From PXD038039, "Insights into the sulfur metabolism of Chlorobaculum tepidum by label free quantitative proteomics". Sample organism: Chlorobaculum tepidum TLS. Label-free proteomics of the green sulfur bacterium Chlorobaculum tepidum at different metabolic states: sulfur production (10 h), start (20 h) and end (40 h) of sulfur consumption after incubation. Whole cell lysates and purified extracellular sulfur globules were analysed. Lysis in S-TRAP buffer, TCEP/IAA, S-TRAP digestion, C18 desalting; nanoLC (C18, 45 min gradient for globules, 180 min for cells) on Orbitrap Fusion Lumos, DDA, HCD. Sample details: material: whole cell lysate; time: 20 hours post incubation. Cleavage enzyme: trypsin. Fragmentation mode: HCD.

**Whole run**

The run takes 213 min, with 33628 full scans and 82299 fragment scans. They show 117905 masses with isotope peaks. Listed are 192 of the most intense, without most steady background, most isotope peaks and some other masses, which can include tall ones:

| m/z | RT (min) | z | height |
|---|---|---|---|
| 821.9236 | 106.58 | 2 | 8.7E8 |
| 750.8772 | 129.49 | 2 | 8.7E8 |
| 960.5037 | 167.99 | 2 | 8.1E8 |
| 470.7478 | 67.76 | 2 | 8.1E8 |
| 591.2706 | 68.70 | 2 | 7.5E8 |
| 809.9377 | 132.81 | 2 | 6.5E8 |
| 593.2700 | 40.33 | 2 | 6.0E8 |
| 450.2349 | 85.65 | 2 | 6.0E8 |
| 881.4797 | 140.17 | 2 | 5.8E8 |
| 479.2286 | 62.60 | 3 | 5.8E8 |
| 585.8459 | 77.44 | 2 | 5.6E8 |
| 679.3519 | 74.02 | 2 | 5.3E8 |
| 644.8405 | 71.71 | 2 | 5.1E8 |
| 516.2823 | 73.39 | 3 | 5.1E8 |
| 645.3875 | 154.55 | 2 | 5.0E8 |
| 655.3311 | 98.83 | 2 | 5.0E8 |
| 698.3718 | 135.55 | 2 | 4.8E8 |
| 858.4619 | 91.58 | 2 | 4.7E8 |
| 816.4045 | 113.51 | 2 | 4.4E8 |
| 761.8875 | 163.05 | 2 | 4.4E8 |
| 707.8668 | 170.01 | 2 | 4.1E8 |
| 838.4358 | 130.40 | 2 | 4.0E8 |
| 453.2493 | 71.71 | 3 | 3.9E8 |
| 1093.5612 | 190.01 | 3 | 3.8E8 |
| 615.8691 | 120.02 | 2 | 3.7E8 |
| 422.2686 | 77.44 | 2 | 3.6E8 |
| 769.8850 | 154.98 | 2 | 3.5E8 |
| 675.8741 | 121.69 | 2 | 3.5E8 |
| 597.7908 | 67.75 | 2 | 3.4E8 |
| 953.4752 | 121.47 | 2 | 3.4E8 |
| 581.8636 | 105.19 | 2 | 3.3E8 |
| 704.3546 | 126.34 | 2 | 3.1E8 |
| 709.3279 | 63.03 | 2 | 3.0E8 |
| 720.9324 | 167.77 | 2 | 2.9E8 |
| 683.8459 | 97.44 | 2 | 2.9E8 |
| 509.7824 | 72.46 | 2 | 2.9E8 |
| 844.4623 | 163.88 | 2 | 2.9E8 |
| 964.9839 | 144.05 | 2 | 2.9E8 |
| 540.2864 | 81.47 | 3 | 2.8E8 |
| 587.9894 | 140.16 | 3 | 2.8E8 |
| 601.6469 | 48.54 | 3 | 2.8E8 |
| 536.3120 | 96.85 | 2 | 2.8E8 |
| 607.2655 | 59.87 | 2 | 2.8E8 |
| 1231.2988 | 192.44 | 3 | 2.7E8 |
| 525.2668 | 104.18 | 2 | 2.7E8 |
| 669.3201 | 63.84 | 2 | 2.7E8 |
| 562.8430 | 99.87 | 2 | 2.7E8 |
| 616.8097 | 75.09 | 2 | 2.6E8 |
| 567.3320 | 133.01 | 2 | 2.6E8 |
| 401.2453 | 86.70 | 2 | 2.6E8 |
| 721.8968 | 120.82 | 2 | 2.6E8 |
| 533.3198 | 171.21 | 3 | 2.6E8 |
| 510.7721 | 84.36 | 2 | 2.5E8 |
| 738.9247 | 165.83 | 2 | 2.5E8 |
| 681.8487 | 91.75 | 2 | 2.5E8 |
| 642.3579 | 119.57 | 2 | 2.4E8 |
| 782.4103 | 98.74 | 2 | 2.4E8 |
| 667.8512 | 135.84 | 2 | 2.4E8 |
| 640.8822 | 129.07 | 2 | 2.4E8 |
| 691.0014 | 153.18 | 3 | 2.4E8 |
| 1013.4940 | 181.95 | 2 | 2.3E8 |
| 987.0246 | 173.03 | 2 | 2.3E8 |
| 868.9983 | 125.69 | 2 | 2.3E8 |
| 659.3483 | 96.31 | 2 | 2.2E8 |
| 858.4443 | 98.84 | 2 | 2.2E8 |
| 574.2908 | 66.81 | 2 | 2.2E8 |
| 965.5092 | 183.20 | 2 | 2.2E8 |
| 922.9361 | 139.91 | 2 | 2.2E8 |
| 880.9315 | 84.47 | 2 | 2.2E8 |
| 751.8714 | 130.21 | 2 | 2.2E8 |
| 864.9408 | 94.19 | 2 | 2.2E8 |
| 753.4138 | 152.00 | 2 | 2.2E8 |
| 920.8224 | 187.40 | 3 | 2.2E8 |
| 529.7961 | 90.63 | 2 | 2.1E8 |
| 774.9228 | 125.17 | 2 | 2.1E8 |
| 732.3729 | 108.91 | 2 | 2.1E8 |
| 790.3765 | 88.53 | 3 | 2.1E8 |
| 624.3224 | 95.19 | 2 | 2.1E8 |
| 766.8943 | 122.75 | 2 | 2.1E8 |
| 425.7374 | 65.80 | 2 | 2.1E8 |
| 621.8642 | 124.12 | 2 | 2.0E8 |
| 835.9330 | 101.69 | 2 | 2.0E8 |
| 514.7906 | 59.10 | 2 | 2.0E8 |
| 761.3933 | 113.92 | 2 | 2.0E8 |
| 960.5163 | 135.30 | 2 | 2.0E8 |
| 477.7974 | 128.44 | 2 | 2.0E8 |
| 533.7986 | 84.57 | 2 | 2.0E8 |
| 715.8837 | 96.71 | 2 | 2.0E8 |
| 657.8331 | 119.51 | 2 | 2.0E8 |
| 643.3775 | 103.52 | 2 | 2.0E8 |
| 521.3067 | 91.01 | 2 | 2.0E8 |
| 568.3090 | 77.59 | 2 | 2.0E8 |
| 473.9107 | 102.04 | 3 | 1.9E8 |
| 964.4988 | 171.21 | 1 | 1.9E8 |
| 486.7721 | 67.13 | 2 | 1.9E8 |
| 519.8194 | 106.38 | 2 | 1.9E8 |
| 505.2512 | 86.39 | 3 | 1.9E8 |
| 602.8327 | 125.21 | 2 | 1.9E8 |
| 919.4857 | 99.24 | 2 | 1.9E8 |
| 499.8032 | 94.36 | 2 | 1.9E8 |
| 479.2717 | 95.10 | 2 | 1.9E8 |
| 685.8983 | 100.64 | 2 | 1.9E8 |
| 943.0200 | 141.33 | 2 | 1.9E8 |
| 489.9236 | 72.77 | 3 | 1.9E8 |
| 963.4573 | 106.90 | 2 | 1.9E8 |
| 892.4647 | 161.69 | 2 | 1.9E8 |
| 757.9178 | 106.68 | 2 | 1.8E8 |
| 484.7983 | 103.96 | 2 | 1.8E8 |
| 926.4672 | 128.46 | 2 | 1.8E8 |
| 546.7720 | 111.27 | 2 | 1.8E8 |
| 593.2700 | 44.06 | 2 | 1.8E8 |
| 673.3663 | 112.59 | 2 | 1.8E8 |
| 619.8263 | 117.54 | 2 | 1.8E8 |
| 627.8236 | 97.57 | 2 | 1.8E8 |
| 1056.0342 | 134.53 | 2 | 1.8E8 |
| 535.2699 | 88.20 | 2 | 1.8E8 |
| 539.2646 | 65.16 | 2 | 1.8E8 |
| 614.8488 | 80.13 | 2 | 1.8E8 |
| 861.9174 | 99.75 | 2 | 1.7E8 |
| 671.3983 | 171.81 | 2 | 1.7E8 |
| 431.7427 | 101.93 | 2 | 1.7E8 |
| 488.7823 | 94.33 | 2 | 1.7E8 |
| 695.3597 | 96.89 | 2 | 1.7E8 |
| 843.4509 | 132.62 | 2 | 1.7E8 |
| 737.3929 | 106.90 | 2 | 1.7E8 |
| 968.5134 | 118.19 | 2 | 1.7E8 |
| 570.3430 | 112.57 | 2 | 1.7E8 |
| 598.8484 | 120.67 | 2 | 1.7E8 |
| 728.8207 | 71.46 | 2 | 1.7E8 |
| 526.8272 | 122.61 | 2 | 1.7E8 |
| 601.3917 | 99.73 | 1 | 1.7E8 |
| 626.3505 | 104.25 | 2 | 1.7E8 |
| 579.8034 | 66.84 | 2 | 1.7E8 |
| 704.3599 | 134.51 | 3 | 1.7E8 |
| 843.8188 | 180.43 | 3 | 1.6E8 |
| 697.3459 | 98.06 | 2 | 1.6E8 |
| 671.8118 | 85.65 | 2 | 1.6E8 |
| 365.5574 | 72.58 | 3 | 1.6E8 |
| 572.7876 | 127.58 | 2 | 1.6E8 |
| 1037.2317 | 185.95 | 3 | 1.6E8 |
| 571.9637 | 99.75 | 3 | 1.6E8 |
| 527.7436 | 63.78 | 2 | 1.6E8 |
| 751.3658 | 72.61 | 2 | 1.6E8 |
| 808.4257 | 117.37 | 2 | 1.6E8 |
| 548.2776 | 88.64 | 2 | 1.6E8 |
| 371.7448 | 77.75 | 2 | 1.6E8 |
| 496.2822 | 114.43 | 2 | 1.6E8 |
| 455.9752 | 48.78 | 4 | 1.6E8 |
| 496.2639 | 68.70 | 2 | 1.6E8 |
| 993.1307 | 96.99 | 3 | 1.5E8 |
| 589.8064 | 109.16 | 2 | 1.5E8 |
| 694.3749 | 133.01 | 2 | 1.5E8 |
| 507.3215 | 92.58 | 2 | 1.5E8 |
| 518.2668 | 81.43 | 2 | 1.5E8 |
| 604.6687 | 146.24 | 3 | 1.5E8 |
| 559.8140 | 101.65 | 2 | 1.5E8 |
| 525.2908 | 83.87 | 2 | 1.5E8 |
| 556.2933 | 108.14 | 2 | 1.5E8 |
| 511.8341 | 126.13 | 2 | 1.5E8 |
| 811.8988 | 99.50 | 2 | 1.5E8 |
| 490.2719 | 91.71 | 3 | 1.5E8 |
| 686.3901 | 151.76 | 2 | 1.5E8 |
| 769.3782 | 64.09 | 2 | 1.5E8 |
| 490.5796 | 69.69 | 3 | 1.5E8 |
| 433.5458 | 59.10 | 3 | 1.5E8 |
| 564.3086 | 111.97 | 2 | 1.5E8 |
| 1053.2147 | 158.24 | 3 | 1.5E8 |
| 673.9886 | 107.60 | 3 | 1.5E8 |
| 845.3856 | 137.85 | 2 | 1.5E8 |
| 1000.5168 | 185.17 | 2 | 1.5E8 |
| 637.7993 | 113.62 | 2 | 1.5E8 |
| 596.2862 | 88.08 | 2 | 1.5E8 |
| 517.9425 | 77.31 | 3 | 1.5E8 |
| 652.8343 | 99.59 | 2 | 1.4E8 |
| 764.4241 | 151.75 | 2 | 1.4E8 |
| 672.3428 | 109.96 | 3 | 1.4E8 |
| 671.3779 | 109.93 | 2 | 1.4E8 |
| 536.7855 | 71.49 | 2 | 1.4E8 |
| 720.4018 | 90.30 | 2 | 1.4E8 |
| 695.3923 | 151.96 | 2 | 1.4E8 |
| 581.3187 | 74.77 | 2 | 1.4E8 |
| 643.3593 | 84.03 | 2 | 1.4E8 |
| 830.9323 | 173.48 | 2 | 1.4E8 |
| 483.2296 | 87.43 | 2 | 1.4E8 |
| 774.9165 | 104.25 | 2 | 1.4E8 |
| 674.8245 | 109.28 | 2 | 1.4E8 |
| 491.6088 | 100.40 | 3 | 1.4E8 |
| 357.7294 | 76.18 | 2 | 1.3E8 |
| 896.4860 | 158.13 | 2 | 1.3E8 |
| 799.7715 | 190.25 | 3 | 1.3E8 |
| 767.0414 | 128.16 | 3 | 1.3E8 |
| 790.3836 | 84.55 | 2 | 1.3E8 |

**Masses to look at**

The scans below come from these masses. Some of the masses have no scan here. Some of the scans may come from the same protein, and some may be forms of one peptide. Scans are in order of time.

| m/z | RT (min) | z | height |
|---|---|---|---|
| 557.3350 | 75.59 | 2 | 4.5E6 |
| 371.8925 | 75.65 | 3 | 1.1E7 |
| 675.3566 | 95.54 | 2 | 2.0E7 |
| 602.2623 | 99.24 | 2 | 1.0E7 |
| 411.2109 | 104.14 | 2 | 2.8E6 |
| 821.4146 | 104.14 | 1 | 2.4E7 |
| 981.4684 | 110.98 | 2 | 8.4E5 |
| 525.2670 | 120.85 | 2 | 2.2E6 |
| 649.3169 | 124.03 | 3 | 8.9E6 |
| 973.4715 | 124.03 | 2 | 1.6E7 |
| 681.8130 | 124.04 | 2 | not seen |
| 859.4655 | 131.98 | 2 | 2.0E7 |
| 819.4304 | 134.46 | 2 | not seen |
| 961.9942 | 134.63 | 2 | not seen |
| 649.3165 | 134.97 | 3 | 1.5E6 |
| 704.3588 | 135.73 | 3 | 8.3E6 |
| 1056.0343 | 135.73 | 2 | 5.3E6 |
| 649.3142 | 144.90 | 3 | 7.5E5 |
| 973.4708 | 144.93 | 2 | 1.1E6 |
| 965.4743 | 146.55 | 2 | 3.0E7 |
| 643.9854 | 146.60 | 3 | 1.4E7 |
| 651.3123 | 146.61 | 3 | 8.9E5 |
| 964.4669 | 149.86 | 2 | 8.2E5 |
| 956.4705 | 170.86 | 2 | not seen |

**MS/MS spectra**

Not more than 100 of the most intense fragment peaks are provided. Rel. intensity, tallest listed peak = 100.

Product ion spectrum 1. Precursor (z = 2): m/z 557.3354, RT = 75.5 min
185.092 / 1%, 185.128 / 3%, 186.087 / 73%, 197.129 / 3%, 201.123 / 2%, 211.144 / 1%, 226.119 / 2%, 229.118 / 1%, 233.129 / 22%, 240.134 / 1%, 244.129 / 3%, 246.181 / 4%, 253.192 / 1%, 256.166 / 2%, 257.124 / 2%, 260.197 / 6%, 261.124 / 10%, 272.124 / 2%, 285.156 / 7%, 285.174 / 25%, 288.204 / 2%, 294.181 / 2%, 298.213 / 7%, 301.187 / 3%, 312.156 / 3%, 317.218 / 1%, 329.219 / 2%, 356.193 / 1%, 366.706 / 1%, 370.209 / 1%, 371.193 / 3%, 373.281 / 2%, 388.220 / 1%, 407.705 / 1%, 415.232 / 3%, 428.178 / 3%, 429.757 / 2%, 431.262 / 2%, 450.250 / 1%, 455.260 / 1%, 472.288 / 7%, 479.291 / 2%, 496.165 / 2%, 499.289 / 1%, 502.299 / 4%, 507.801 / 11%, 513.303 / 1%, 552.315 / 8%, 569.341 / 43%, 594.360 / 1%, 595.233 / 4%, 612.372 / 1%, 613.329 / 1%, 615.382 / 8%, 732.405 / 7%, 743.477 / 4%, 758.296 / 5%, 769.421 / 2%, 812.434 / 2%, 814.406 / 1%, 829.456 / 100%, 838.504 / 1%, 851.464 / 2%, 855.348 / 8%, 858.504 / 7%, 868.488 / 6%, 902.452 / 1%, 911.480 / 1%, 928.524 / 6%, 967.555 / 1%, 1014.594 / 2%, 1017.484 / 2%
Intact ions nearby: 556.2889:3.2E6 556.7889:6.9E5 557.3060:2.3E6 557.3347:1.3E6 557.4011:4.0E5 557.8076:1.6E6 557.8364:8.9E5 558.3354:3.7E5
Rank 1: VGVDKLANAVK, 0.90
Source protein: Chaperonin GroEL (groEL, Q8KF02)
Annotated peaks: 246.18 (y2), 256.17 (b3), 317.22 (y3), 371.19 (b4), 429.76 (y8++), 431.26 (y4), 479.29 (y9++), 499.29 (b5), 502.30 (y5), 507.80 (y10++), 594.36 (b6-H2O), 612.37 (b6), 615.38 (y6), 743.48 (y7), 851.46 (b9-NH3), 858.50 (y8), 868.49 (b9), 967.56 (b10), 1014.59 (y10)
Likely also present: GQVPYPPVTR/2 at m/z 557.31, with 186.09 (b2), 285.16 (b3), 472.29 (y4), 569.34 (y5), 732.41 (y6), 829.46 (y7), 928.52 (y8)

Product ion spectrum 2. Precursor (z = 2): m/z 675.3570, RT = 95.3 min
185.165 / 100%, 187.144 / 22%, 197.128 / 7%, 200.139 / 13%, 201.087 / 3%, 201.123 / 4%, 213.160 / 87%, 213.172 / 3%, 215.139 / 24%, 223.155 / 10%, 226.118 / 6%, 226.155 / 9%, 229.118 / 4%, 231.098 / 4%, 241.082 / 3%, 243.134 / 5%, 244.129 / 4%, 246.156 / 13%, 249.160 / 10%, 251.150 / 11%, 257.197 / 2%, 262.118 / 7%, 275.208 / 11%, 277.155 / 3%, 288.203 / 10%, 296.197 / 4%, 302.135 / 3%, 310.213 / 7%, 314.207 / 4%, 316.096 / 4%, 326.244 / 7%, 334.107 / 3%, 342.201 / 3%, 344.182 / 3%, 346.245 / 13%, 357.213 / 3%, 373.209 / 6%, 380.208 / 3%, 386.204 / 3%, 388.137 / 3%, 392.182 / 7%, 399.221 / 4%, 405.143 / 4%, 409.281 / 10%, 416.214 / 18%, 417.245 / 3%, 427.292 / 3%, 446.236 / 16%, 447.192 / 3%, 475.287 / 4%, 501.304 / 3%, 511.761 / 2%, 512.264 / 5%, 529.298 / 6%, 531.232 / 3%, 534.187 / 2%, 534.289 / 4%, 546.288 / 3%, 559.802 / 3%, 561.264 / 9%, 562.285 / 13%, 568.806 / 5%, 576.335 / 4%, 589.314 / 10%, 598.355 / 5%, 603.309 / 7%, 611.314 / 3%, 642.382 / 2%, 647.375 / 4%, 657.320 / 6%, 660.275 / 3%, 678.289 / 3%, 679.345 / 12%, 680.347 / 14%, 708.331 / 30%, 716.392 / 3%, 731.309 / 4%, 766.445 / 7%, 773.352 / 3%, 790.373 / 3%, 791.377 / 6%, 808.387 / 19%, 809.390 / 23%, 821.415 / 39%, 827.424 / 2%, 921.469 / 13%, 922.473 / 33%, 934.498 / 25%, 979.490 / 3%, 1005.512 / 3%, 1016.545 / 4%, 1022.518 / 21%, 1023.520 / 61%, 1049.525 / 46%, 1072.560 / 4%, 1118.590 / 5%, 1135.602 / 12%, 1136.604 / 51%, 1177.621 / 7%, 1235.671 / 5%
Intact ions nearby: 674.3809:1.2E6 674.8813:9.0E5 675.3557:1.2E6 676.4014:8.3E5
Rank 1: TAKDILFDAEAR, 0.99
Source protein: Chaperonin GroEL (groEL, Q8KF02)
Annotated peaks: 246.16 (y2), 342.20 (int(DIL)), 357.21 (int(KDI)), 416.21 (b4), 446.24 (y4), 501.30 (a5), 529.30 (b5), 561.26 (y5), 589.31 (y10++), 642.38 (b6), 708.33 (y6), 821.42 (y7), 934.50 (y8), 1049.53 (y9), 1177.62 (y10)
Likely also present: LYDLQIAEQQK/2 at m/z 674.86, with 277.16 (b2), 392.18 (b3), 603.31 (y5), 716.39 (y6), 1072.56 (y9)

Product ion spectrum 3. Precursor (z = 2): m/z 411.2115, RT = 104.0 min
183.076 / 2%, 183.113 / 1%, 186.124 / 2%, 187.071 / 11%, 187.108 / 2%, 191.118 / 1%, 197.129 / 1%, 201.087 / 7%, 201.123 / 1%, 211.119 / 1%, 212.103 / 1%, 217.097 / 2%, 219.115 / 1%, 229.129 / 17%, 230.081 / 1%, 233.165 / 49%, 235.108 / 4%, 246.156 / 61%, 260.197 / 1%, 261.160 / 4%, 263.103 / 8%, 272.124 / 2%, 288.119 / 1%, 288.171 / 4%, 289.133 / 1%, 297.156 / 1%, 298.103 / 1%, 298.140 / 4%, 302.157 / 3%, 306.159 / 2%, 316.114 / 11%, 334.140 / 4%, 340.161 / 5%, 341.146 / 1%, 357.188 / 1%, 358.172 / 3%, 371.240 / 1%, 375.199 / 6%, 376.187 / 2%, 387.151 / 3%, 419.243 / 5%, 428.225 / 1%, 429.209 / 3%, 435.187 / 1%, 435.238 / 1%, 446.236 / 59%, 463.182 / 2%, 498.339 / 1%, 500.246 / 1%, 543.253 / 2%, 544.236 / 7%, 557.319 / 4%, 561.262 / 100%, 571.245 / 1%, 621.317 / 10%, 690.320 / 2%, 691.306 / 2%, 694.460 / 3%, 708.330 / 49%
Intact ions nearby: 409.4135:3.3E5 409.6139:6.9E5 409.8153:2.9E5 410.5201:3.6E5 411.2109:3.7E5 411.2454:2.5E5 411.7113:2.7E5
Against scan 2, the neutral mass is about 528.29 Da lighter. The peaks in common include scan 2's y2, y4, y5 and y6.
Rank 1: LFDAEAR, 0.99
Source protein: Chaperonin GroEL (groEL, Q8KF02)
Annotated peaks: 183.08 (int(AE-H2O)), 187.07 (int(DA)), 201.09 (int(AE)), 229.13 (y2-NH3), 233.17 (a2), 235.11 (int(FD-CO)), 246.16 (y2), 261.16 (b2), 263.10 (int(FD)), 272.12 (int(AEA)), 298.10 (int(DAE-H2O)), 316.11 (int(DAE)), 334.14 (int(FDA)), 357.19 (y3-H2O), 358.17 (b3-H2O), 375.20 (y3), 376.19 (b3), 387.15 (int(DAEA)), 428.23 (y4-H2O), 429.21 (b4-H2O), 446.24 (y4), 463.18 (int(FDAE)), 543.25 (y5-H2O), 544.24 (y5-NH3), 561.26 (y5), 690.32 (y6-H2O), 691.31 (y6-NH3), 708.33 (y6)

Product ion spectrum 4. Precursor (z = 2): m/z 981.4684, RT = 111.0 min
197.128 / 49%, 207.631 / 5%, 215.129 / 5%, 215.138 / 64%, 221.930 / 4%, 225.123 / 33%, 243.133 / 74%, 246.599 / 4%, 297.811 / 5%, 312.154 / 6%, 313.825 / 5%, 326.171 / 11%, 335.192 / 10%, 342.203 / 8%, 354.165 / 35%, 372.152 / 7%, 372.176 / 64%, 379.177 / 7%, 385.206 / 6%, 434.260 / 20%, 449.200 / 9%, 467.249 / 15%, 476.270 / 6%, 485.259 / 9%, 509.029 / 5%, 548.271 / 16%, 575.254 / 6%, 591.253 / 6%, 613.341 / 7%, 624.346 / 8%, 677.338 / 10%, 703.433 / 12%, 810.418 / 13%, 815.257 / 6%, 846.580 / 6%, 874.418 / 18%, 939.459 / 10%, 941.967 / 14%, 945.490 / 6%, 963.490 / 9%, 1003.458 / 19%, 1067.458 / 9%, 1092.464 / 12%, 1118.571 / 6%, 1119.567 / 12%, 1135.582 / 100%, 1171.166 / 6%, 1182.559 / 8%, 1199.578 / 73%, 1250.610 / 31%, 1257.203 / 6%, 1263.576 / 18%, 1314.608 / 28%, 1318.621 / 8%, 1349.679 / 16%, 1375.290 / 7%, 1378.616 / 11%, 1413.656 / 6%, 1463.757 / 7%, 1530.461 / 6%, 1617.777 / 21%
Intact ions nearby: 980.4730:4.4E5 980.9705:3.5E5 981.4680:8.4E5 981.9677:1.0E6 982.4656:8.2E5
Rank 1: EIELVDPVENM(ox)GAQM(ox)VR, 0.99
Source protein: Chaperonin GroEL (groEL, Q8KF02)
Annotated peaks: 215.14 (a2), 225.12 (b2-H2O), 243.13 (b2), 312.15 (int(VDP)), 326.17 (int(PVE)), 342.20 (int(ELV)), 354.17 (b3-H2O), 372.18 (b3), 467.25 (b4-H2O), 485.26 (b4), 575.25 (y10-NH3++), 613.34 (y6-CH4SO), 677.34 (y6), 874.42 (y8-CH4SO), 1003.46 (y9-CH4SO), 1067.46 (y9), 1199.58 (y11-CH4SO), 1263.58 (y11), 1314.61 (y12-CH4SO), 1378.62 (y12), 1413.66 (b13)

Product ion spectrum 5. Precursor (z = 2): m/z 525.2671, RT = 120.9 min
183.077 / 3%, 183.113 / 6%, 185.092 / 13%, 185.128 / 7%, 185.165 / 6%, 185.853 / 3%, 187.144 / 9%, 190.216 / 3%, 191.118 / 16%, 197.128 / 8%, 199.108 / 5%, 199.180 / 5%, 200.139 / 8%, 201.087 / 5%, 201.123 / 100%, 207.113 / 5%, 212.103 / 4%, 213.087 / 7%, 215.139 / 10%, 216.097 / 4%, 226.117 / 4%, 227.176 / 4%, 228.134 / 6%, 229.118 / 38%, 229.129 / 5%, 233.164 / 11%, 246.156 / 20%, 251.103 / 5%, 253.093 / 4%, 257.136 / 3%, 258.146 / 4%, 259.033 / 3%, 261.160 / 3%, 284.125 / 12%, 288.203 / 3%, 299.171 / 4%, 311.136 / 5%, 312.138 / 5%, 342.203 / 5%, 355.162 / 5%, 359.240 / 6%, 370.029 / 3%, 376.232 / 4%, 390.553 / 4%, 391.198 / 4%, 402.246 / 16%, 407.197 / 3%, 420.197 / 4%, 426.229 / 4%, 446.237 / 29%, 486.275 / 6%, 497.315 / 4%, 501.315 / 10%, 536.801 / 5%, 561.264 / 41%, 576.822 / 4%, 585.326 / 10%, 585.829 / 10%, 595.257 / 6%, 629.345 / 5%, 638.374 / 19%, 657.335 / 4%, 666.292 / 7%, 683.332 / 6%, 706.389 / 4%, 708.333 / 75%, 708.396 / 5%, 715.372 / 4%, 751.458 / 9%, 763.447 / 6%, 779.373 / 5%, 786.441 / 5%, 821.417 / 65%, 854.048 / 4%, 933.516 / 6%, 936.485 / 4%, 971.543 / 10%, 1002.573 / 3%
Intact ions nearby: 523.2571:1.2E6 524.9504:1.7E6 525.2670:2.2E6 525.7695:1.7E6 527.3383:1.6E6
Compared with scan 3, this peptide measures about 228.11 Da heavier. Shared peaks include that scan's y2, y4, y5 and y6.
Rank 1: DILFDAEAR, 0.99
Source protein: Chaperonin GroEL (groEL, Q8KF02)
Annotated peaks: 183.08 (int(AE-H2O)), 199.18 (int(IL-CO)), 201.09 (int(AE)), 201.12 (a2), 227.18 (int(IL)), 229.12 (b2), 229.13 (y2-NH3), 233.16 (int(LF-CO)), 246.16 (y2), 261.16 (int(LF)), 342.20 (b3), 446.24 (y4), 561.26 (y5), 708.33 (y6), 821.42 (y7)

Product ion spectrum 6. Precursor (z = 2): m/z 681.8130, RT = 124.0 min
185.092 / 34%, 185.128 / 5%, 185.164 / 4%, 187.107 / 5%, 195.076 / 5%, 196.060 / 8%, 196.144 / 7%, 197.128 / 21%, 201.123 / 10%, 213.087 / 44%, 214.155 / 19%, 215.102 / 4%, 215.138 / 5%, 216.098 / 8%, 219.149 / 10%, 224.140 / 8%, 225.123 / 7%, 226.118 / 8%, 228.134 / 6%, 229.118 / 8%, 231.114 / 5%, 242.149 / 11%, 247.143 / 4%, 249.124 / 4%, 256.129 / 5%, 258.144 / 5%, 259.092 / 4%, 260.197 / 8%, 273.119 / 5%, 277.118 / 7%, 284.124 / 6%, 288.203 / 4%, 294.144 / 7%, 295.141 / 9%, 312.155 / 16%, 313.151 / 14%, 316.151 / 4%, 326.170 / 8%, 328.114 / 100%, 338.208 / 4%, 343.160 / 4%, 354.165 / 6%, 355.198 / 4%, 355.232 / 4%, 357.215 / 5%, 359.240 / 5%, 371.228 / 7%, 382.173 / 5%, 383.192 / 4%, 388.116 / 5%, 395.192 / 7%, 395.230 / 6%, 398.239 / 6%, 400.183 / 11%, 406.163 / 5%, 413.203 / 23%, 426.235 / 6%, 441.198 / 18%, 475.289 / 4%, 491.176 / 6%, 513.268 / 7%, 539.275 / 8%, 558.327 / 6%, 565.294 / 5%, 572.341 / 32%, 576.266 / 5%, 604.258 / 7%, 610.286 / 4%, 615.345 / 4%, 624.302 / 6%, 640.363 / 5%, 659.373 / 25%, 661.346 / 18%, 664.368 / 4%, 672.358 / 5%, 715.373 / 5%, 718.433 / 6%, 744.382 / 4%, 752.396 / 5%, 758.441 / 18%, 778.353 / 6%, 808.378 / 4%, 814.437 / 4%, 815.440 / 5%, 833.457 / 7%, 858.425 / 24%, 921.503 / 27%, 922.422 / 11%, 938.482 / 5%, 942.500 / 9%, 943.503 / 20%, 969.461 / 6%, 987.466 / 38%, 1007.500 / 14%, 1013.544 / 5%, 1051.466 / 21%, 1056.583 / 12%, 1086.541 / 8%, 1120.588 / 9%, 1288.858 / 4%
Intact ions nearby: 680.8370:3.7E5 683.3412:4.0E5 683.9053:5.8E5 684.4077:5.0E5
Rank 1: DPVENM(ox)GAQMVR, 0.99
Source protein: Chaperonin GroEL (groEL, Q8KF02)
Annotated peaks: 185.09 (a2), 195.08 (b2-H2O), 213.09 (b2), 294.14 (b3-H2O), 312.16 (b3), 413.20 (a4), 441.20 (b4), 624.30 (y11++), 661.35 (y6), 744.38 (y7-CH4SO), 808.38 (y7), 858.43 (y8-CH4SO), 922.42 (y8), 987.47 (y9-CH4SO), 1051.47 (y9), 1086.54 (y10-CH4SO)

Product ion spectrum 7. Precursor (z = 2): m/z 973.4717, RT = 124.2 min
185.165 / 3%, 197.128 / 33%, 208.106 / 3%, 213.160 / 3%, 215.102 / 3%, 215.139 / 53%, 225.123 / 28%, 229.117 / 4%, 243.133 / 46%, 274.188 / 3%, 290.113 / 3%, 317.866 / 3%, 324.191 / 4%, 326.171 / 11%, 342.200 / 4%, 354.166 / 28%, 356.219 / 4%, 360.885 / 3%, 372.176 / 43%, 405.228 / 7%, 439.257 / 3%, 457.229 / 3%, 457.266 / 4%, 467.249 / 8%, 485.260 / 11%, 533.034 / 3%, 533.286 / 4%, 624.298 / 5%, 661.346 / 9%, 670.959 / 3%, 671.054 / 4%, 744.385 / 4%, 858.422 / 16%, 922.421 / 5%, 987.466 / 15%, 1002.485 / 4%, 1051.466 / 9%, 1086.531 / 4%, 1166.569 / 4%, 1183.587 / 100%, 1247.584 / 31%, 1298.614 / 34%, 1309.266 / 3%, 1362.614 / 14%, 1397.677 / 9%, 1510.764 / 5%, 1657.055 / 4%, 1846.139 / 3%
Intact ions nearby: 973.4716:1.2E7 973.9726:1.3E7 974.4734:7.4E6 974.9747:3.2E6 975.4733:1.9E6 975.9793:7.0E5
Compared with scan 4, the neutral mass is about 15.99 Da lighter. Shared peaks include scan 4's b2, b3 and b4. Moved by the same mass: scan 4's y6 to 661.35, y9 to 1051.47, y11 to 1247.58, y12 to 1362.61.
Rank 1: EIELVDPVENM(ox)GAQMVR, 0.99
Source protein: Chaperonin GroEL (groEL, Q8KF02)
Annotated peaks: 185.17 (int(LV-CO)), 197.13 (int(PV)), 213.16 (int(LV)), 215.10 (int(VD)), 215.14 (a2), 225.12 (b2-H2O), 229.12 (int(VE)), 243.13 (b2), 274.19 (y2), 324.19 (int(ELV-H2O)), 326.17 (int(PVE)), 342.20 (int(ELV)), 354.17 (b3-H2O), 356.22 (int(IEL)), 372.18 (b3), 405.23 (y3), 457.23 (int(ELVD)), 457.27 (a4), 467.25 (b4-H2O), 485.26 (b4), 533.29 (y4), 624.30 (y11++), 661.35 (y6), 744.39 (y7-CH4SO), 858.42 (y8-CH4SO), 922.42 (y8), 987.47 (y9-CH4SO), 1051.47 (y9), 1086.53 (y10-CH4SO), 1183.59 (y11-CH4SO), 1247.58 (y11), 1298.61 (y12-CH4SO), 1362.61 (y12), 1397.68 (y13-CH4SO), 1510.76 (y14-CH4SO)

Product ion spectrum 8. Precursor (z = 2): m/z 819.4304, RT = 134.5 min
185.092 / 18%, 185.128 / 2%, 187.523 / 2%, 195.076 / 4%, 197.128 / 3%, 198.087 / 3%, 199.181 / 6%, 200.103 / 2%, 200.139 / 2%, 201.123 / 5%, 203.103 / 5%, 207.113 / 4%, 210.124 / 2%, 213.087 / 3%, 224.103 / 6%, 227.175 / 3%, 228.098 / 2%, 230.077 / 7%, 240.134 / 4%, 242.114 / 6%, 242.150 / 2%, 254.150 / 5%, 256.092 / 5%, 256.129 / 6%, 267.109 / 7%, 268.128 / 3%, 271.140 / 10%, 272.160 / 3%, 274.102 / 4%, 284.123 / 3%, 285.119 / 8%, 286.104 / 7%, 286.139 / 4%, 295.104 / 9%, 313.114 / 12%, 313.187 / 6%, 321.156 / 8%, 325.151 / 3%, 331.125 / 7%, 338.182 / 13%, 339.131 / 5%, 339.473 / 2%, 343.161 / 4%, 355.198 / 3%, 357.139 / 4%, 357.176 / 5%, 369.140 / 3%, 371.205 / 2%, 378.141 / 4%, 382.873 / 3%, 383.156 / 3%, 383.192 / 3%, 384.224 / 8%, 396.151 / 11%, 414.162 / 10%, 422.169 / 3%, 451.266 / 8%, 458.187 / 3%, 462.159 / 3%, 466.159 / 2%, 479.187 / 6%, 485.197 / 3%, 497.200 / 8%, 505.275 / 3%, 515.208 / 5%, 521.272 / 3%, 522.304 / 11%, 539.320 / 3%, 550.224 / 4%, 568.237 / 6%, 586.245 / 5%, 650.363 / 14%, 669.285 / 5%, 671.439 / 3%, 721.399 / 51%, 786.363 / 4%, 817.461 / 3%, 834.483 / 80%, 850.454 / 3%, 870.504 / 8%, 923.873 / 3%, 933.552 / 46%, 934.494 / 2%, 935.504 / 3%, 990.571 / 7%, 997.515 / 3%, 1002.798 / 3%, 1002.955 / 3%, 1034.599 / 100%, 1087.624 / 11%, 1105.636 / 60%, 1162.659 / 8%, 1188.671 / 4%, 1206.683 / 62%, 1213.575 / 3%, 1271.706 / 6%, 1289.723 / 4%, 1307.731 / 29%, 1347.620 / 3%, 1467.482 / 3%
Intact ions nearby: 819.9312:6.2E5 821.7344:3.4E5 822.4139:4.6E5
Rank 1: GDGTTTATVLAQAIYR, 0.99
Source protein: Chaperonin GroEL (groEL, Q8KF02)
Annotated peaks: 185.09 (int(TT-H2O)), 185.13 (int(LA)), 200.10 (int(AQ)), 201.12 (int(TV)), 203.10 (int(TT)), 230.08 (b3), 254.15 (int(ATV-H2O)), 256.09 (int(DGT-H2O)), 271.14 (int(AQA)), 272.16 (int(ATV)), 274.10 (int(DGT)), 313.11 (b4-H2O), 313.19 (int(LAQ)), 321.16 (y2-NH3), 331.13 (b4), 338.18 (y2), 384.22 (int(LAQA)), 414.16 (b5-H2O), 451.27 (y3), 505.28 (y4-NH3), 515.21 (b6-H2O), 522.30 (y4), 586.25 (b7-H2O), 650.36 (y5), 721.40 (y6), 786.36 (b9-H2O), 817.46 (y7-NH3), 834.48 (y7), 933.55 (y8), 1034.60 (y9), 1087.62 (y10-H2O), 1105.64 (y10), 1188.67 (y11-H2O), 1206.68 (y11), 1289.72 (y12-H2O), 1307.73 (y12)

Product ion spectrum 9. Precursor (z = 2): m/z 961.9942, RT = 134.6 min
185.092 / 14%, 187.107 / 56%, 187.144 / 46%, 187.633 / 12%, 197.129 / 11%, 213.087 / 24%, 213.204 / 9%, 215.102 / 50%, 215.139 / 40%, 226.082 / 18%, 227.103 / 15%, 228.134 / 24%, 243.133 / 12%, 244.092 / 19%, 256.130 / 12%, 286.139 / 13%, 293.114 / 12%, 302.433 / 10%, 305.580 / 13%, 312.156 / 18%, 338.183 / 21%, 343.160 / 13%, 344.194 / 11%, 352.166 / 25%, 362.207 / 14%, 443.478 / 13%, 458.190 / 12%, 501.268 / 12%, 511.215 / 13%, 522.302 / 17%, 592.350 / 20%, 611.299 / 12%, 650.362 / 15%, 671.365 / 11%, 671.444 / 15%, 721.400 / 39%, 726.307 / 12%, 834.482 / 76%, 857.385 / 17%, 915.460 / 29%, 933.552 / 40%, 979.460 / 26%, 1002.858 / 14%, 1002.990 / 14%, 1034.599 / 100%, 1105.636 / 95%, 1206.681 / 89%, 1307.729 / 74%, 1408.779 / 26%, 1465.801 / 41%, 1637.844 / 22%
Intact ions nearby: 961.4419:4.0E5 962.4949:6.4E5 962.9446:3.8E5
Against scan 8, this peptide measures about 285.13 Da heavier. Recurring here: scan 8's y5, y6, y7, y8, y9, y10, y11 and y12.
Rank 1: DVAGDGTTTATVLAQAIYR, 0.99
Source protein: Chaperonin GroEL (groEL, Q8KF02)
Annotated peaks: 187.11 (a2), 215.10 (b2), 228.13 (int(VAG)), 244.09 (int(AGD)), 286.14 (b3), 338.18 (y2), 343.16 (b4), 458.19 (b5), 522.30 (y4), 650.36 (y5), 721.40 (y6), 834.48 (y7), 933.55 (y8), 1034.60 (y9), 1105.64 (y10), 1206.68 (y11), 1307.73 (y12), 1408.78 (y13), 1465.80 (y14), 1637.84 (y16)

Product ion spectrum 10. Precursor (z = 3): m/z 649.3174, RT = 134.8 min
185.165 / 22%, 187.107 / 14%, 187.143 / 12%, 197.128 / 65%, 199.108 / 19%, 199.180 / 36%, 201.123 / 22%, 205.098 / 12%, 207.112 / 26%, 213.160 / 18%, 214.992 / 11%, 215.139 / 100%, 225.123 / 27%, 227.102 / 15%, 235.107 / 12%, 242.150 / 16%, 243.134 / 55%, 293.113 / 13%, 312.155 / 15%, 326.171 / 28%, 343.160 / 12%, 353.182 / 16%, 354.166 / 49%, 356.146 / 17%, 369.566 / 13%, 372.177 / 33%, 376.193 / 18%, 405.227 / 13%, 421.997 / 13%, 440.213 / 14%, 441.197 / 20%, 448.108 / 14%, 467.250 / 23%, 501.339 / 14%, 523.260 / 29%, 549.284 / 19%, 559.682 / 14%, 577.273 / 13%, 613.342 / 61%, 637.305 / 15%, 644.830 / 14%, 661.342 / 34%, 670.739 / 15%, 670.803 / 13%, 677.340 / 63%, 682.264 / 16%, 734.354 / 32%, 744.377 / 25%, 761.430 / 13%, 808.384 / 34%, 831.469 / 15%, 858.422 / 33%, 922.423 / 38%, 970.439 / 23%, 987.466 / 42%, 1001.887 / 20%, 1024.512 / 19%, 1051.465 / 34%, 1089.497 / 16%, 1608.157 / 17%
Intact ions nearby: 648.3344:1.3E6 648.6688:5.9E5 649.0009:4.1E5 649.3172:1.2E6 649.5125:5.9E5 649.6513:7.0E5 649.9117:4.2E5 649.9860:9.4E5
The same neutral mass as scan 7, at another charge, but 11 min later. A modification may sit on another residue here, which would move the fragments between the two sites. Shared peaks include scan 7's b2, b3, y8 and y9.
Rank 1: EIELVDPVENMGAQM(ox)VR, 0.85; alternatively something unlisted, 0.15
Source protein: Chaperonin GroEL (groEL, Q8KF02)
Annotated peaks: 215.14 (a2), 225.12 (b2-H2O), 243.13 (b2), 312.16 (int(VDP)), 326.17 (int(PVE)), 343.16 (int(VEN)), 354.17 (b3-H2O), 372.18 (b3), 440.21 (int(PVEN)), 441.20 (int(DPVE)), 467.25 (b4-H2O), 549.28 (y4), 613.34 (y6-CH4SO), 677.34 (y6), 744.38 (y7-CH4SO), 808.38 (y7), 858.42 (y8-CH4SO), 922.42 (y8), 987.47 (y9-CH4SO), 1024.51 (b9), 1051.47 (y9)

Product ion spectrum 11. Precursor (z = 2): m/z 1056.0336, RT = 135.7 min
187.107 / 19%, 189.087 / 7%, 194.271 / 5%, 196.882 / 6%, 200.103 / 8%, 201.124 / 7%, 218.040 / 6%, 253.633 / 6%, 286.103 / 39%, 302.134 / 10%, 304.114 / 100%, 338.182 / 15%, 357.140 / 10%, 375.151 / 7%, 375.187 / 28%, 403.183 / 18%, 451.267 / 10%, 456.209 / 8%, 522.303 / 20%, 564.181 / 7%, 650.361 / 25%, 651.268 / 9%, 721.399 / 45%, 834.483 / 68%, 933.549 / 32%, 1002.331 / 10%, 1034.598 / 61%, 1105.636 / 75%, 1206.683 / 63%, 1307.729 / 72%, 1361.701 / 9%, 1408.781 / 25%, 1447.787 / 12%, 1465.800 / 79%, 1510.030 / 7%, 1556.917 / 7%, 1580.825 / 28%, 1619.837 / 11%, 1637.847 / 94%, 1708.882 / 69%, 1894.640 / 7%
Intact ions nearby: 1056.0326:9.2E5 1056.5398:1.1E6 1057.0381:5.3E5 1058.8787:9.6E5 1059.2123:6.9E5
Compared with scan 9, this peptide measures about 188.08 Da heavier. Shared peaks include that scan's y8, y9, y10, y11, y12, y13, y14 and y16. Moved by the same mass: scan 9's b2 to 403.18 (b4 here).
Rank 1: TSDVAGDGTTTATVLAQAIYR, 0.99
Source protein: Chaperonin GroEL (groEL, Q8KF02)
Annotated peaks: 189.09 (b2), 200.10 (int(AQ)), 201.12 (int(TV)), 286.10 (b3-H2O), 302.13 (int(SDV)), 304.11 (b3), 338.18 (y2), 375.15 (int(DGTT)), 375.19 (a4), 403.18 (b4), 451.27 (y3), 456.21 (b5-H2O), 522.30 (y4), 650.36 (y5), 721.40 (y6), 834.48 (y7), 933.55 (y8), 1034.60 (y9), 1105.64 (y10), 1206.68 (y11), 1307.73 (y12), 1408.78 (y13), 1447.79 (y14-H2O), 1465.80 (y14), 1580.83 (y15), 1619.84 (y16-H2O), 1637.85 (y16), 1708.88 (y17)

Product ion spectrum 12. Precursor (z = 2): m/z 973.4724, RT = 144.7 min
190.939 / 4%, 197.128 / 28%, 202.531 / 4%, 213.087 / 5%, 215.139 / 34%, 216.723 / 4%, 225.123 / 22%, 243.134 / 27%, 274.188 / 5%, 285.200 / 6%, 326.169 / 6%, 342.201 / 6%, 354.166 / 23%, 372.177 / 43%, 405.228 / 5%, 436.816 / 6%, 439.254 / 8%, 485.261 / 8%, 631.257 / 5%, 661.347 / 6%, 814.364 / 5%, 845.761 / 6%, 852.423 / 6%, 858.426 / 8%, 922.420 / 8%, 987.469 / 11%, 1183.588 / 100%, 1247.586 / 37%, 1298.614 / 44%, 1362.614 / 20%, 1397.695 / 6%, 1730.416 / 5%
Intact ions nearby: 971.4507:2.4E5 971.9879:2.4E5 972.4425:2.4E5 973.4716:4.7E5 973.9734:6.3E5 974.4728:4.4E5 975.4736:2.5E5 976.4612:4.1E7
Same neutral mass as scan 10, at another charge, but 10 min later. A modification may sit on another residue here, which would move the fragments between the two sites. The peaks in common include scan 10's b2, b3 and y8.
Rank 1: EIELVDPVENM(ox)GAQMVR, 0.99
Source protein: Chaperonin GroEL (groEL, Q8KF02)
Annotated peaks: 197.13 (int(PV)), 213.09 (int(DP)), 215.14 (a2), 225.12 (b2-H2O), 243.13 (b2), 274.19 (y2), 326.17 (int(PVE)), 342.20 (int(ELV)), 354.17 (b3-H2O), 372.18 (b3), 405.23 (y3), 485.26 (b4), 661.35 (y6), 858.43 (y8-CH4SO), 922.42 (y8), 987.47 (y9-CH4SO), 1183.59 (y11-CH4SO), 1247.59 (y11), 1298.61 (y12-CH4SO), 1362.61 (y12)

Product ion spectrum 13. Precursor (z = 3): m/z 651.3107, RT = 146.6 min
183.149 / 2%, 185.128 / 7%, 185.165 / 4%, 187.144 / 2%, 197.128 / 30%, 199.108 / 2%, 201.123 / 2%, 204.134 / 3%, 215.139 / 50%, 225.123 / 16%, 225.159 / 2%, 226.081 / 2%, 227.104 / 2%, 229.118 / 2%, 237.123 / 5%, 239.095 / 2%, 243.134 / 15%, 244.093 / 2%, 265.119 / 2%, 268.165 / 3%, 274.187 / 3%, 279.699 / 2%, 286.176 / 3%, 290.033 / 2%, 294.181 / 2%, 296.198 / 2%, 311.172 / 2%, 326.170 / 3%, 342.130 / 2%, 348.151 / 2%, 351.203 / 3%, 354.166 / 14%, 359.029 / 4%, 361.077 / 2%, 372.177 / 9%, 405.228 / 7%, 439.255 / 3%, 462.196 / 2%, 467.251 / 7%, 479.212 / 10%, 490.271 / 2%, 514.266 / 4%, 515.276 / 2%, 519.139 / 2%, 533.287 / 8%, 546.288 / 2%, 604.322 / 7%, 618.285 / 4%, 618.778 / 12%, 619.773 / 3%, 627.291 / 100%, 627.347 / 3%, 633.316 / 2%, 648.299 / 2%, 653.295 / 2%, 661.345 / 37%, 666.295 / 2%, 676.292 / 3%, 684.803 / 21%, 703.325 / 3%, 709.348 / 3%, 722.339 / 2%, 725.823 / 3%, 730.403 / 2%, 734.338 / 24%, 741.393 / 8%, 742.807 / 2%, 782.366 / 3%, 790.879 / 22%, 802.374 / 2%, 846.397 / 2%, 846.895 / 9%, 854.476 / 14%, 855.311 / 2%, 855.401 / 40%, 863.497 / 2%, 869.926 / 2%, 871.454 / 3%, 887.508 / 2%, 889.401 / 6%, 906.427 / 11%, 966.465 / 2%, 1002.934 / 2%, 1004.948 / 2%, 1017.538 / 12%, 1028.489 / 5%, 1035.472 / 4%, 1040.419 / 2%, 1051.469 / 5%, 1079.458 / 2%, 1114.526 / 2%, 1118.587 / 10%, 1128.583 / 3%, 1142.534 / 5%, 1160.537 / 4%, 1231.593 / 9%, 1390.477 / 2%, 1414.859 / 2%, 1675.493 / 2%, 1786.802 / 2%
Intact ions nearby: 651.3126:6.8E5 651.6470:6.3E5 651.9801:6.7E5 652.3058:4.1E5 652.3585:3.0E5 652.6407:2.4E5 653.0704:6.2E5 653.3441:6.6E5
Against scan 12, this peptide measures about 5.98 Da heavier. The peaks in common include that scan's b2, b3, y2, y3 and y6.
Rank 1: EIELVDPVENMGAQMVR with a sodium ion in place of a proton (+21.982 Da) (unlocalised), 0.90
Source protein: Chaperonin GroEL (groEL, Q8KF02)
Annotated peaks: 197.13 (int(PV)), 201.12 (int(VE-CO)), 215.14 (a2), 225.12 (b2-H2O), 226.08 (int(EN-H2O)), 229.12 (int(VE)), 243.13 (b2), 244.09 (int(EN)), 274.19 (y2), 326.17 (int(PVE)), 354.17 (b3-H2O), 372.18 (b3), 405.23 (y3), 467.25 (b4-H2O), 479.21 (int(ELVD(na))), 515.28 (y4-H2O), 533.29 (y4), 604.32 (y5), 661.35 (y6), 676.29 (y12-NH3++), 684.80 (y12++), 703.33 (b6-H2O), 725.82 (y13-NH3++), 734.34 (y13++), 782.37 (y14-NH3++), 790.88 (y14++), 846.40 (y15-H2O++), 846.90 (y15-NH3++), 855.40 (y15++), 889.40 (y8-NH3), 906.43 (y8), 1028.49 (b9-H2O), 1035.47 (y9), 1142.53 (b10-H2O), 1160.54 (b10), 1231.59 (y11)

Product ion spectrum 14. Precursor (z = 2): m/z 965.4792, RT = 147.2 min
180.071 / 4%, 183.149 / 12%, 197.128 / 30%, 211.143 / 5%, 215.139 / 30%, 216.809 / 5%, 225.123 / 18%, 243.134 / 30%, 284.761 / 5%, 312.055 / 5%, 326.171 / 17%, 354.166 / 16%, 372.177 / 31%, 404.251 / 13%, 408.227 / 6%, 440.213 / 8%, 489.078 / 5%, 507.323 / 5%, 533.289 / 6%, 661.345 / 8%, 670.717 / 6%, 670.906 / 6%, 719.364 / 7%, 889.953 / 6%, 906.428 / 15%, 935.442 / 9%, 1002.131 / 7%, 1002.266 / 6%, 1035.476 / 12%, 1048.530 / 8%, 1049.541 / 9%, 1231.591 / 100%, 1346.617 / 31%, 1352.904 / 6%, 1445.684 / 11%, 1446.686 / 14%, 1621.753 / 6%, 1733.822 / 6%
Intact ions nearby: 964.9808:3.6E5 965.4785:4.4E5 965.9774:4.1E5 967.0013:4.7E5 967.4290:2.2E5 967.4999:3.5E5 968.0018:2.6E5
Against scan 7, the neutral mass is about 15.99 Da lighter. The peaks in common include scan 7's b2, b3, y4 and y6. Moved by the same mass: that scan's y8 to 906.43, y9 to 1035.48, y11 to 1231.59, y12 to 1346.62.
Rank 1: EIELVDPVENMGAQMVR, 0.90
Source protein: Chaperonin GroEL (groEL, Q8KF02)
Annotated peaks: 197.13 (int(PV)), 215.14 (a2), 225.12 (b2-H2O), 243.13 (b2), 326.17 (int(PVE)), 354.17 (b3-H2O), 372.18 (b3), 440.21 (int(PVEN)), 533.29 (y4), 661.35 (y6), 906.43 (y8), 1035.48 (y9), 1231.59 (y11), 1346.62 (y12), 1445.68 (y13), 1446.69 (y13 13C)

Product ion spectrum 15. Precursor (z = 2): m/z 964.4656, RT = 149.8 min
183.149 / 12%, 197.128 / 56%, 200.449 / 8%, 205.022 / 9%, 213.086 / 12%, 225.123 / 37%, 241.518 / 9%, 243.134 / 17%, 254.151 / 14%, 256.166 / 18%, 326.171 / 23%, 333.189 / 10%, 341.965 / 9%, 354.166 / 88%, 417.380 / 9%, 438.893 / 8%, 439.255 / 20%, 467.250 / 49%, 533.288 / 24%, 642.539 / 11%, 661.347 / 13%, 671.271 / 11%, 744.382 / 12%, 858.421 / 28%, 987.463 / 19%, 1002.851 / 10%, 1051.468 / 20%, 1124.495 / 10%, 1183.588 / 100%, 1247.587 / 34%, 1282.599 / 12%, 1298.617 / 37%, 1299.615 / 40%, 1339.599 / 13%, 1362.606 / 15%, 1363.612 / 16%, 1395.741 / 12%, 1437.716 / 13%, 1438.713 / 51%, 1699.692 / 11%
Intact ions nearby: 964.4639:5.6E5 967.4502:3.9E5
Relative to scan 7, this peptide measures about 18.01 Da lighter. The peaks in common include that scan's y4, y6, y9, y11 and y12. Shifted by that mass: that scan's b2 to 225.12, b3 to 354.17, b4 to 467.25.
Rank 1: (pyro)-EIELVDPVENM(ox)GAQMVR, 0.75; alternatively something unlisted, 0.25
Source protein: Chaperonin GroEL (groEL, Q8KF02), if the peptide is right
Annotated peaks: 197.13 (a2), 225.12 (b2), 326.17 (a3), 354.17 (b3), 439.26 (a4), 467.25 (b4), 533.29 (y4), 661.35 (y6), 744.38 (y7-CH4SO), 858.42 (y8-CH4SO), 987.46 (y9-CH4SO), 1051.47 (y9), 1183.59 (y11-CH4SO), 1247.59 (y11), 1298.62 (y12-CH4SO), 1299.62 (y12-CH4SO 13C), 1362.61 (y12), 1363.61 (y12 13C)

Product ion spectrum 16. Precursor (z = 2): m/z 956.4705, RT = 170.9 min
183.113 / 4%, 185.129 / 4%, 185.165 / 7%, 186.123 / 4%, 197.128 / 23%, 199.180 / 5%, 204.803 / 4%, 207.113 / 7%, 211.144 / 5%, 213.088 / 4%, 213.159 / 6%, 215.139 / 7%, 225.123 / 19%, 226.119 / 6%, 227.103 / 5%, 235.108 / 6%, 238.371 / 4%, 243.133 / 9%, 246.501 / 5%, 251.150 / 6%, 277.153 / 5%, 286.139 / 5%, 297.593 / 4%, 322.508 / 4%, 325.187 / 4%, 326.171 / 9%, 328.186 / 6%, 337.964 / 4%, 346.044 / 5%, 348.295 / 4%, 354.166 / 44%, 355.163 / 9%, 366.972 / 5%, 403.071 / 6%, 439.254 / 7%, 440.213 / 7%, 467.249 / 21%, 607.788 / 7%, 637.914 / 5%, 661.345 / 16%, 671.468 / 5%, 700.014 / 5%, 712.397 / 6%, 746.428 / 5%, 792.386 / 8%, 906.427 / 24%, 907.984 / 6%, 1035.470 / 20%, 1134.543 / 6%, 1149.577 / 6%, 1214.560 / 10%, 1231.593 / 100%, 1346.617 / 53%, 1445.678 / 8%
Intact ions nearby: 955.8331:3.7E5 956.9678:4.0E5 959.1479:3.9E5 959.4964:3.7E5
Compared with scan 14, this peptide measures about 18.02 Da lighter. Shared peaks include that scan's y6, y8, y9, y11, y12 and y13. Shifted by that mass: that scan's b2 to 225.12, b3 to 354.17.
Rank 1: (pyro)-EIELVDPVENMGAQMVR, 0.75; alternatively something unlisted, 0.25
Source protein: Chaperonin GroEL (groEL, Q8KF02), if the peptide is right
Annotated peaks: 185.17 (int(LV-CO)), 197.13 (a2), 207.11 (b2-H2O), 213.09 (int(DP)), 213.16 (int(LV)), 215.14 (int(IE-CO)), 225.12 (b2), 243.13 (int(IE)), 326.17 (a3), 328.19 (int(LVD)), 354.17 (b3), 439.25 (a4), 440.21 (int(PVEN)), 467.25 (b4), 607.79 (y11-NH3++), 661.35 (y6), 792.39 (y7), 906.43 (y8), 1035.47 (y9), 1134.54 (y10), 1214.56 (y11-NH3), 1231.59 (y11), 1346.62 (y12), 1445.68 (y13)

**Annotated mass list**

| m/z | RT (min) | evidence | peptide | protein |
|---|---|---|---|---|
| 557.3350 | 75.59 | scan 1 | VGVDKLANAVK | groEL |
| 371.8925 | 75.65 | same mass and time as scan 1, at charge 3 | VGVDKLANAVK | groEL |
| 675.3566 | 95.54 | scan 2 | TAKDILFDAEAR | groEL |
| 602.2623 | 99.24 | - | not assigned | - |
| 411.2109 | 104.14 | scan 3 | LFDAEAR | groEL |
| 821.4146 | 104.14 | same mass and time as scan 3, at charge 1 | LFDAEAR | groEL |
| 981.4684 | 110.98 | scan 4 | EIELVDPVENM(ox)GAQM(ox)VR | groEL |
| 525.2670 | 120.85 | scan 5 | DILFDAEAR | groEL |
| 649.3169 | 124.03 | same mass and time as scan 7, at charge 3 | EIELVDPVENM(ox)GAQMVR | groEL |
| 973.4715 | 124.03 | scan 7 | EIELVDPVENM(ox)GAQMVR | groEL |
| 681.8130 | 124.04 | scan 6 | DPVENM(ox)GAQMVR | groEL |
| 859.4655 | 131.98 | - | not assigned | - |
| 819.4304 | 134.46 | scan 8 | GDGTTTATVLAQAIYR | groEL |
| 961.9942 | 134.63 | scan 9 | DVAGDGTTTATVLAQAIYR | groEL |
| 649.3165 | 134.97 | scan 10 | EIELVDPVENMGAQM(ox)VR | groEL |
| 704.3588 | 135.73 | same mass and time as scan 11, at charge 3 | TSDVAGDGTTTATVLAQAIYR | groEL |
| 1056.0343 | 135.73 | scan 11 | TSDVAGDGTTTATVLAQAIYR | groEL |
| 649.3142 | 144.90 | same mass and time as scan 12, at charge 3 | EIELVDPVENM(ox)GAQMVR | groEL |
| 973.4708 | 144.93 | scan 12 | EIELVDPVENM(ox)GAQMVR | groEL |
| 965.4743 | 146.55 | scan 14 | EIELVDPVENMGAQMVR | groEL |
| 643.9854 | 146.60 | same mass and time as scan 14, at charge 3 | EIELVDPVENMGAQMVR | groEL |
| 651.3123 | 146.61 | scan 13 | EIELVDPVENMGAQMVR with a sodium ion in place of a proton (+21.982 Da) (unlocalised) | groEL |
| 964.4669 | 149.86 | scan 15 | (pyro)-EIELVDPVENM(ox)GAQMVR (uncertain) | groEL, if the peptide is right |
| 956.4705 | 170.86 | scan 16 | (pyro)-EIELVDPVENMGAQMVR (uncertain) | groEL, if the peptide is right |

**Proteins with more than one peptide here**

- Scans 1, 2, 3, 4, 5, 6, 7, 8, 9, 10, 11, 12, 13 and 14: 9 peptides of Chaperonin GroEL (groEL, Q8KF02). These scans cover residues 2-13, 18-28, 59-75 and 81-101 of its 545 residues. Scans 15 and 16 may belong here too.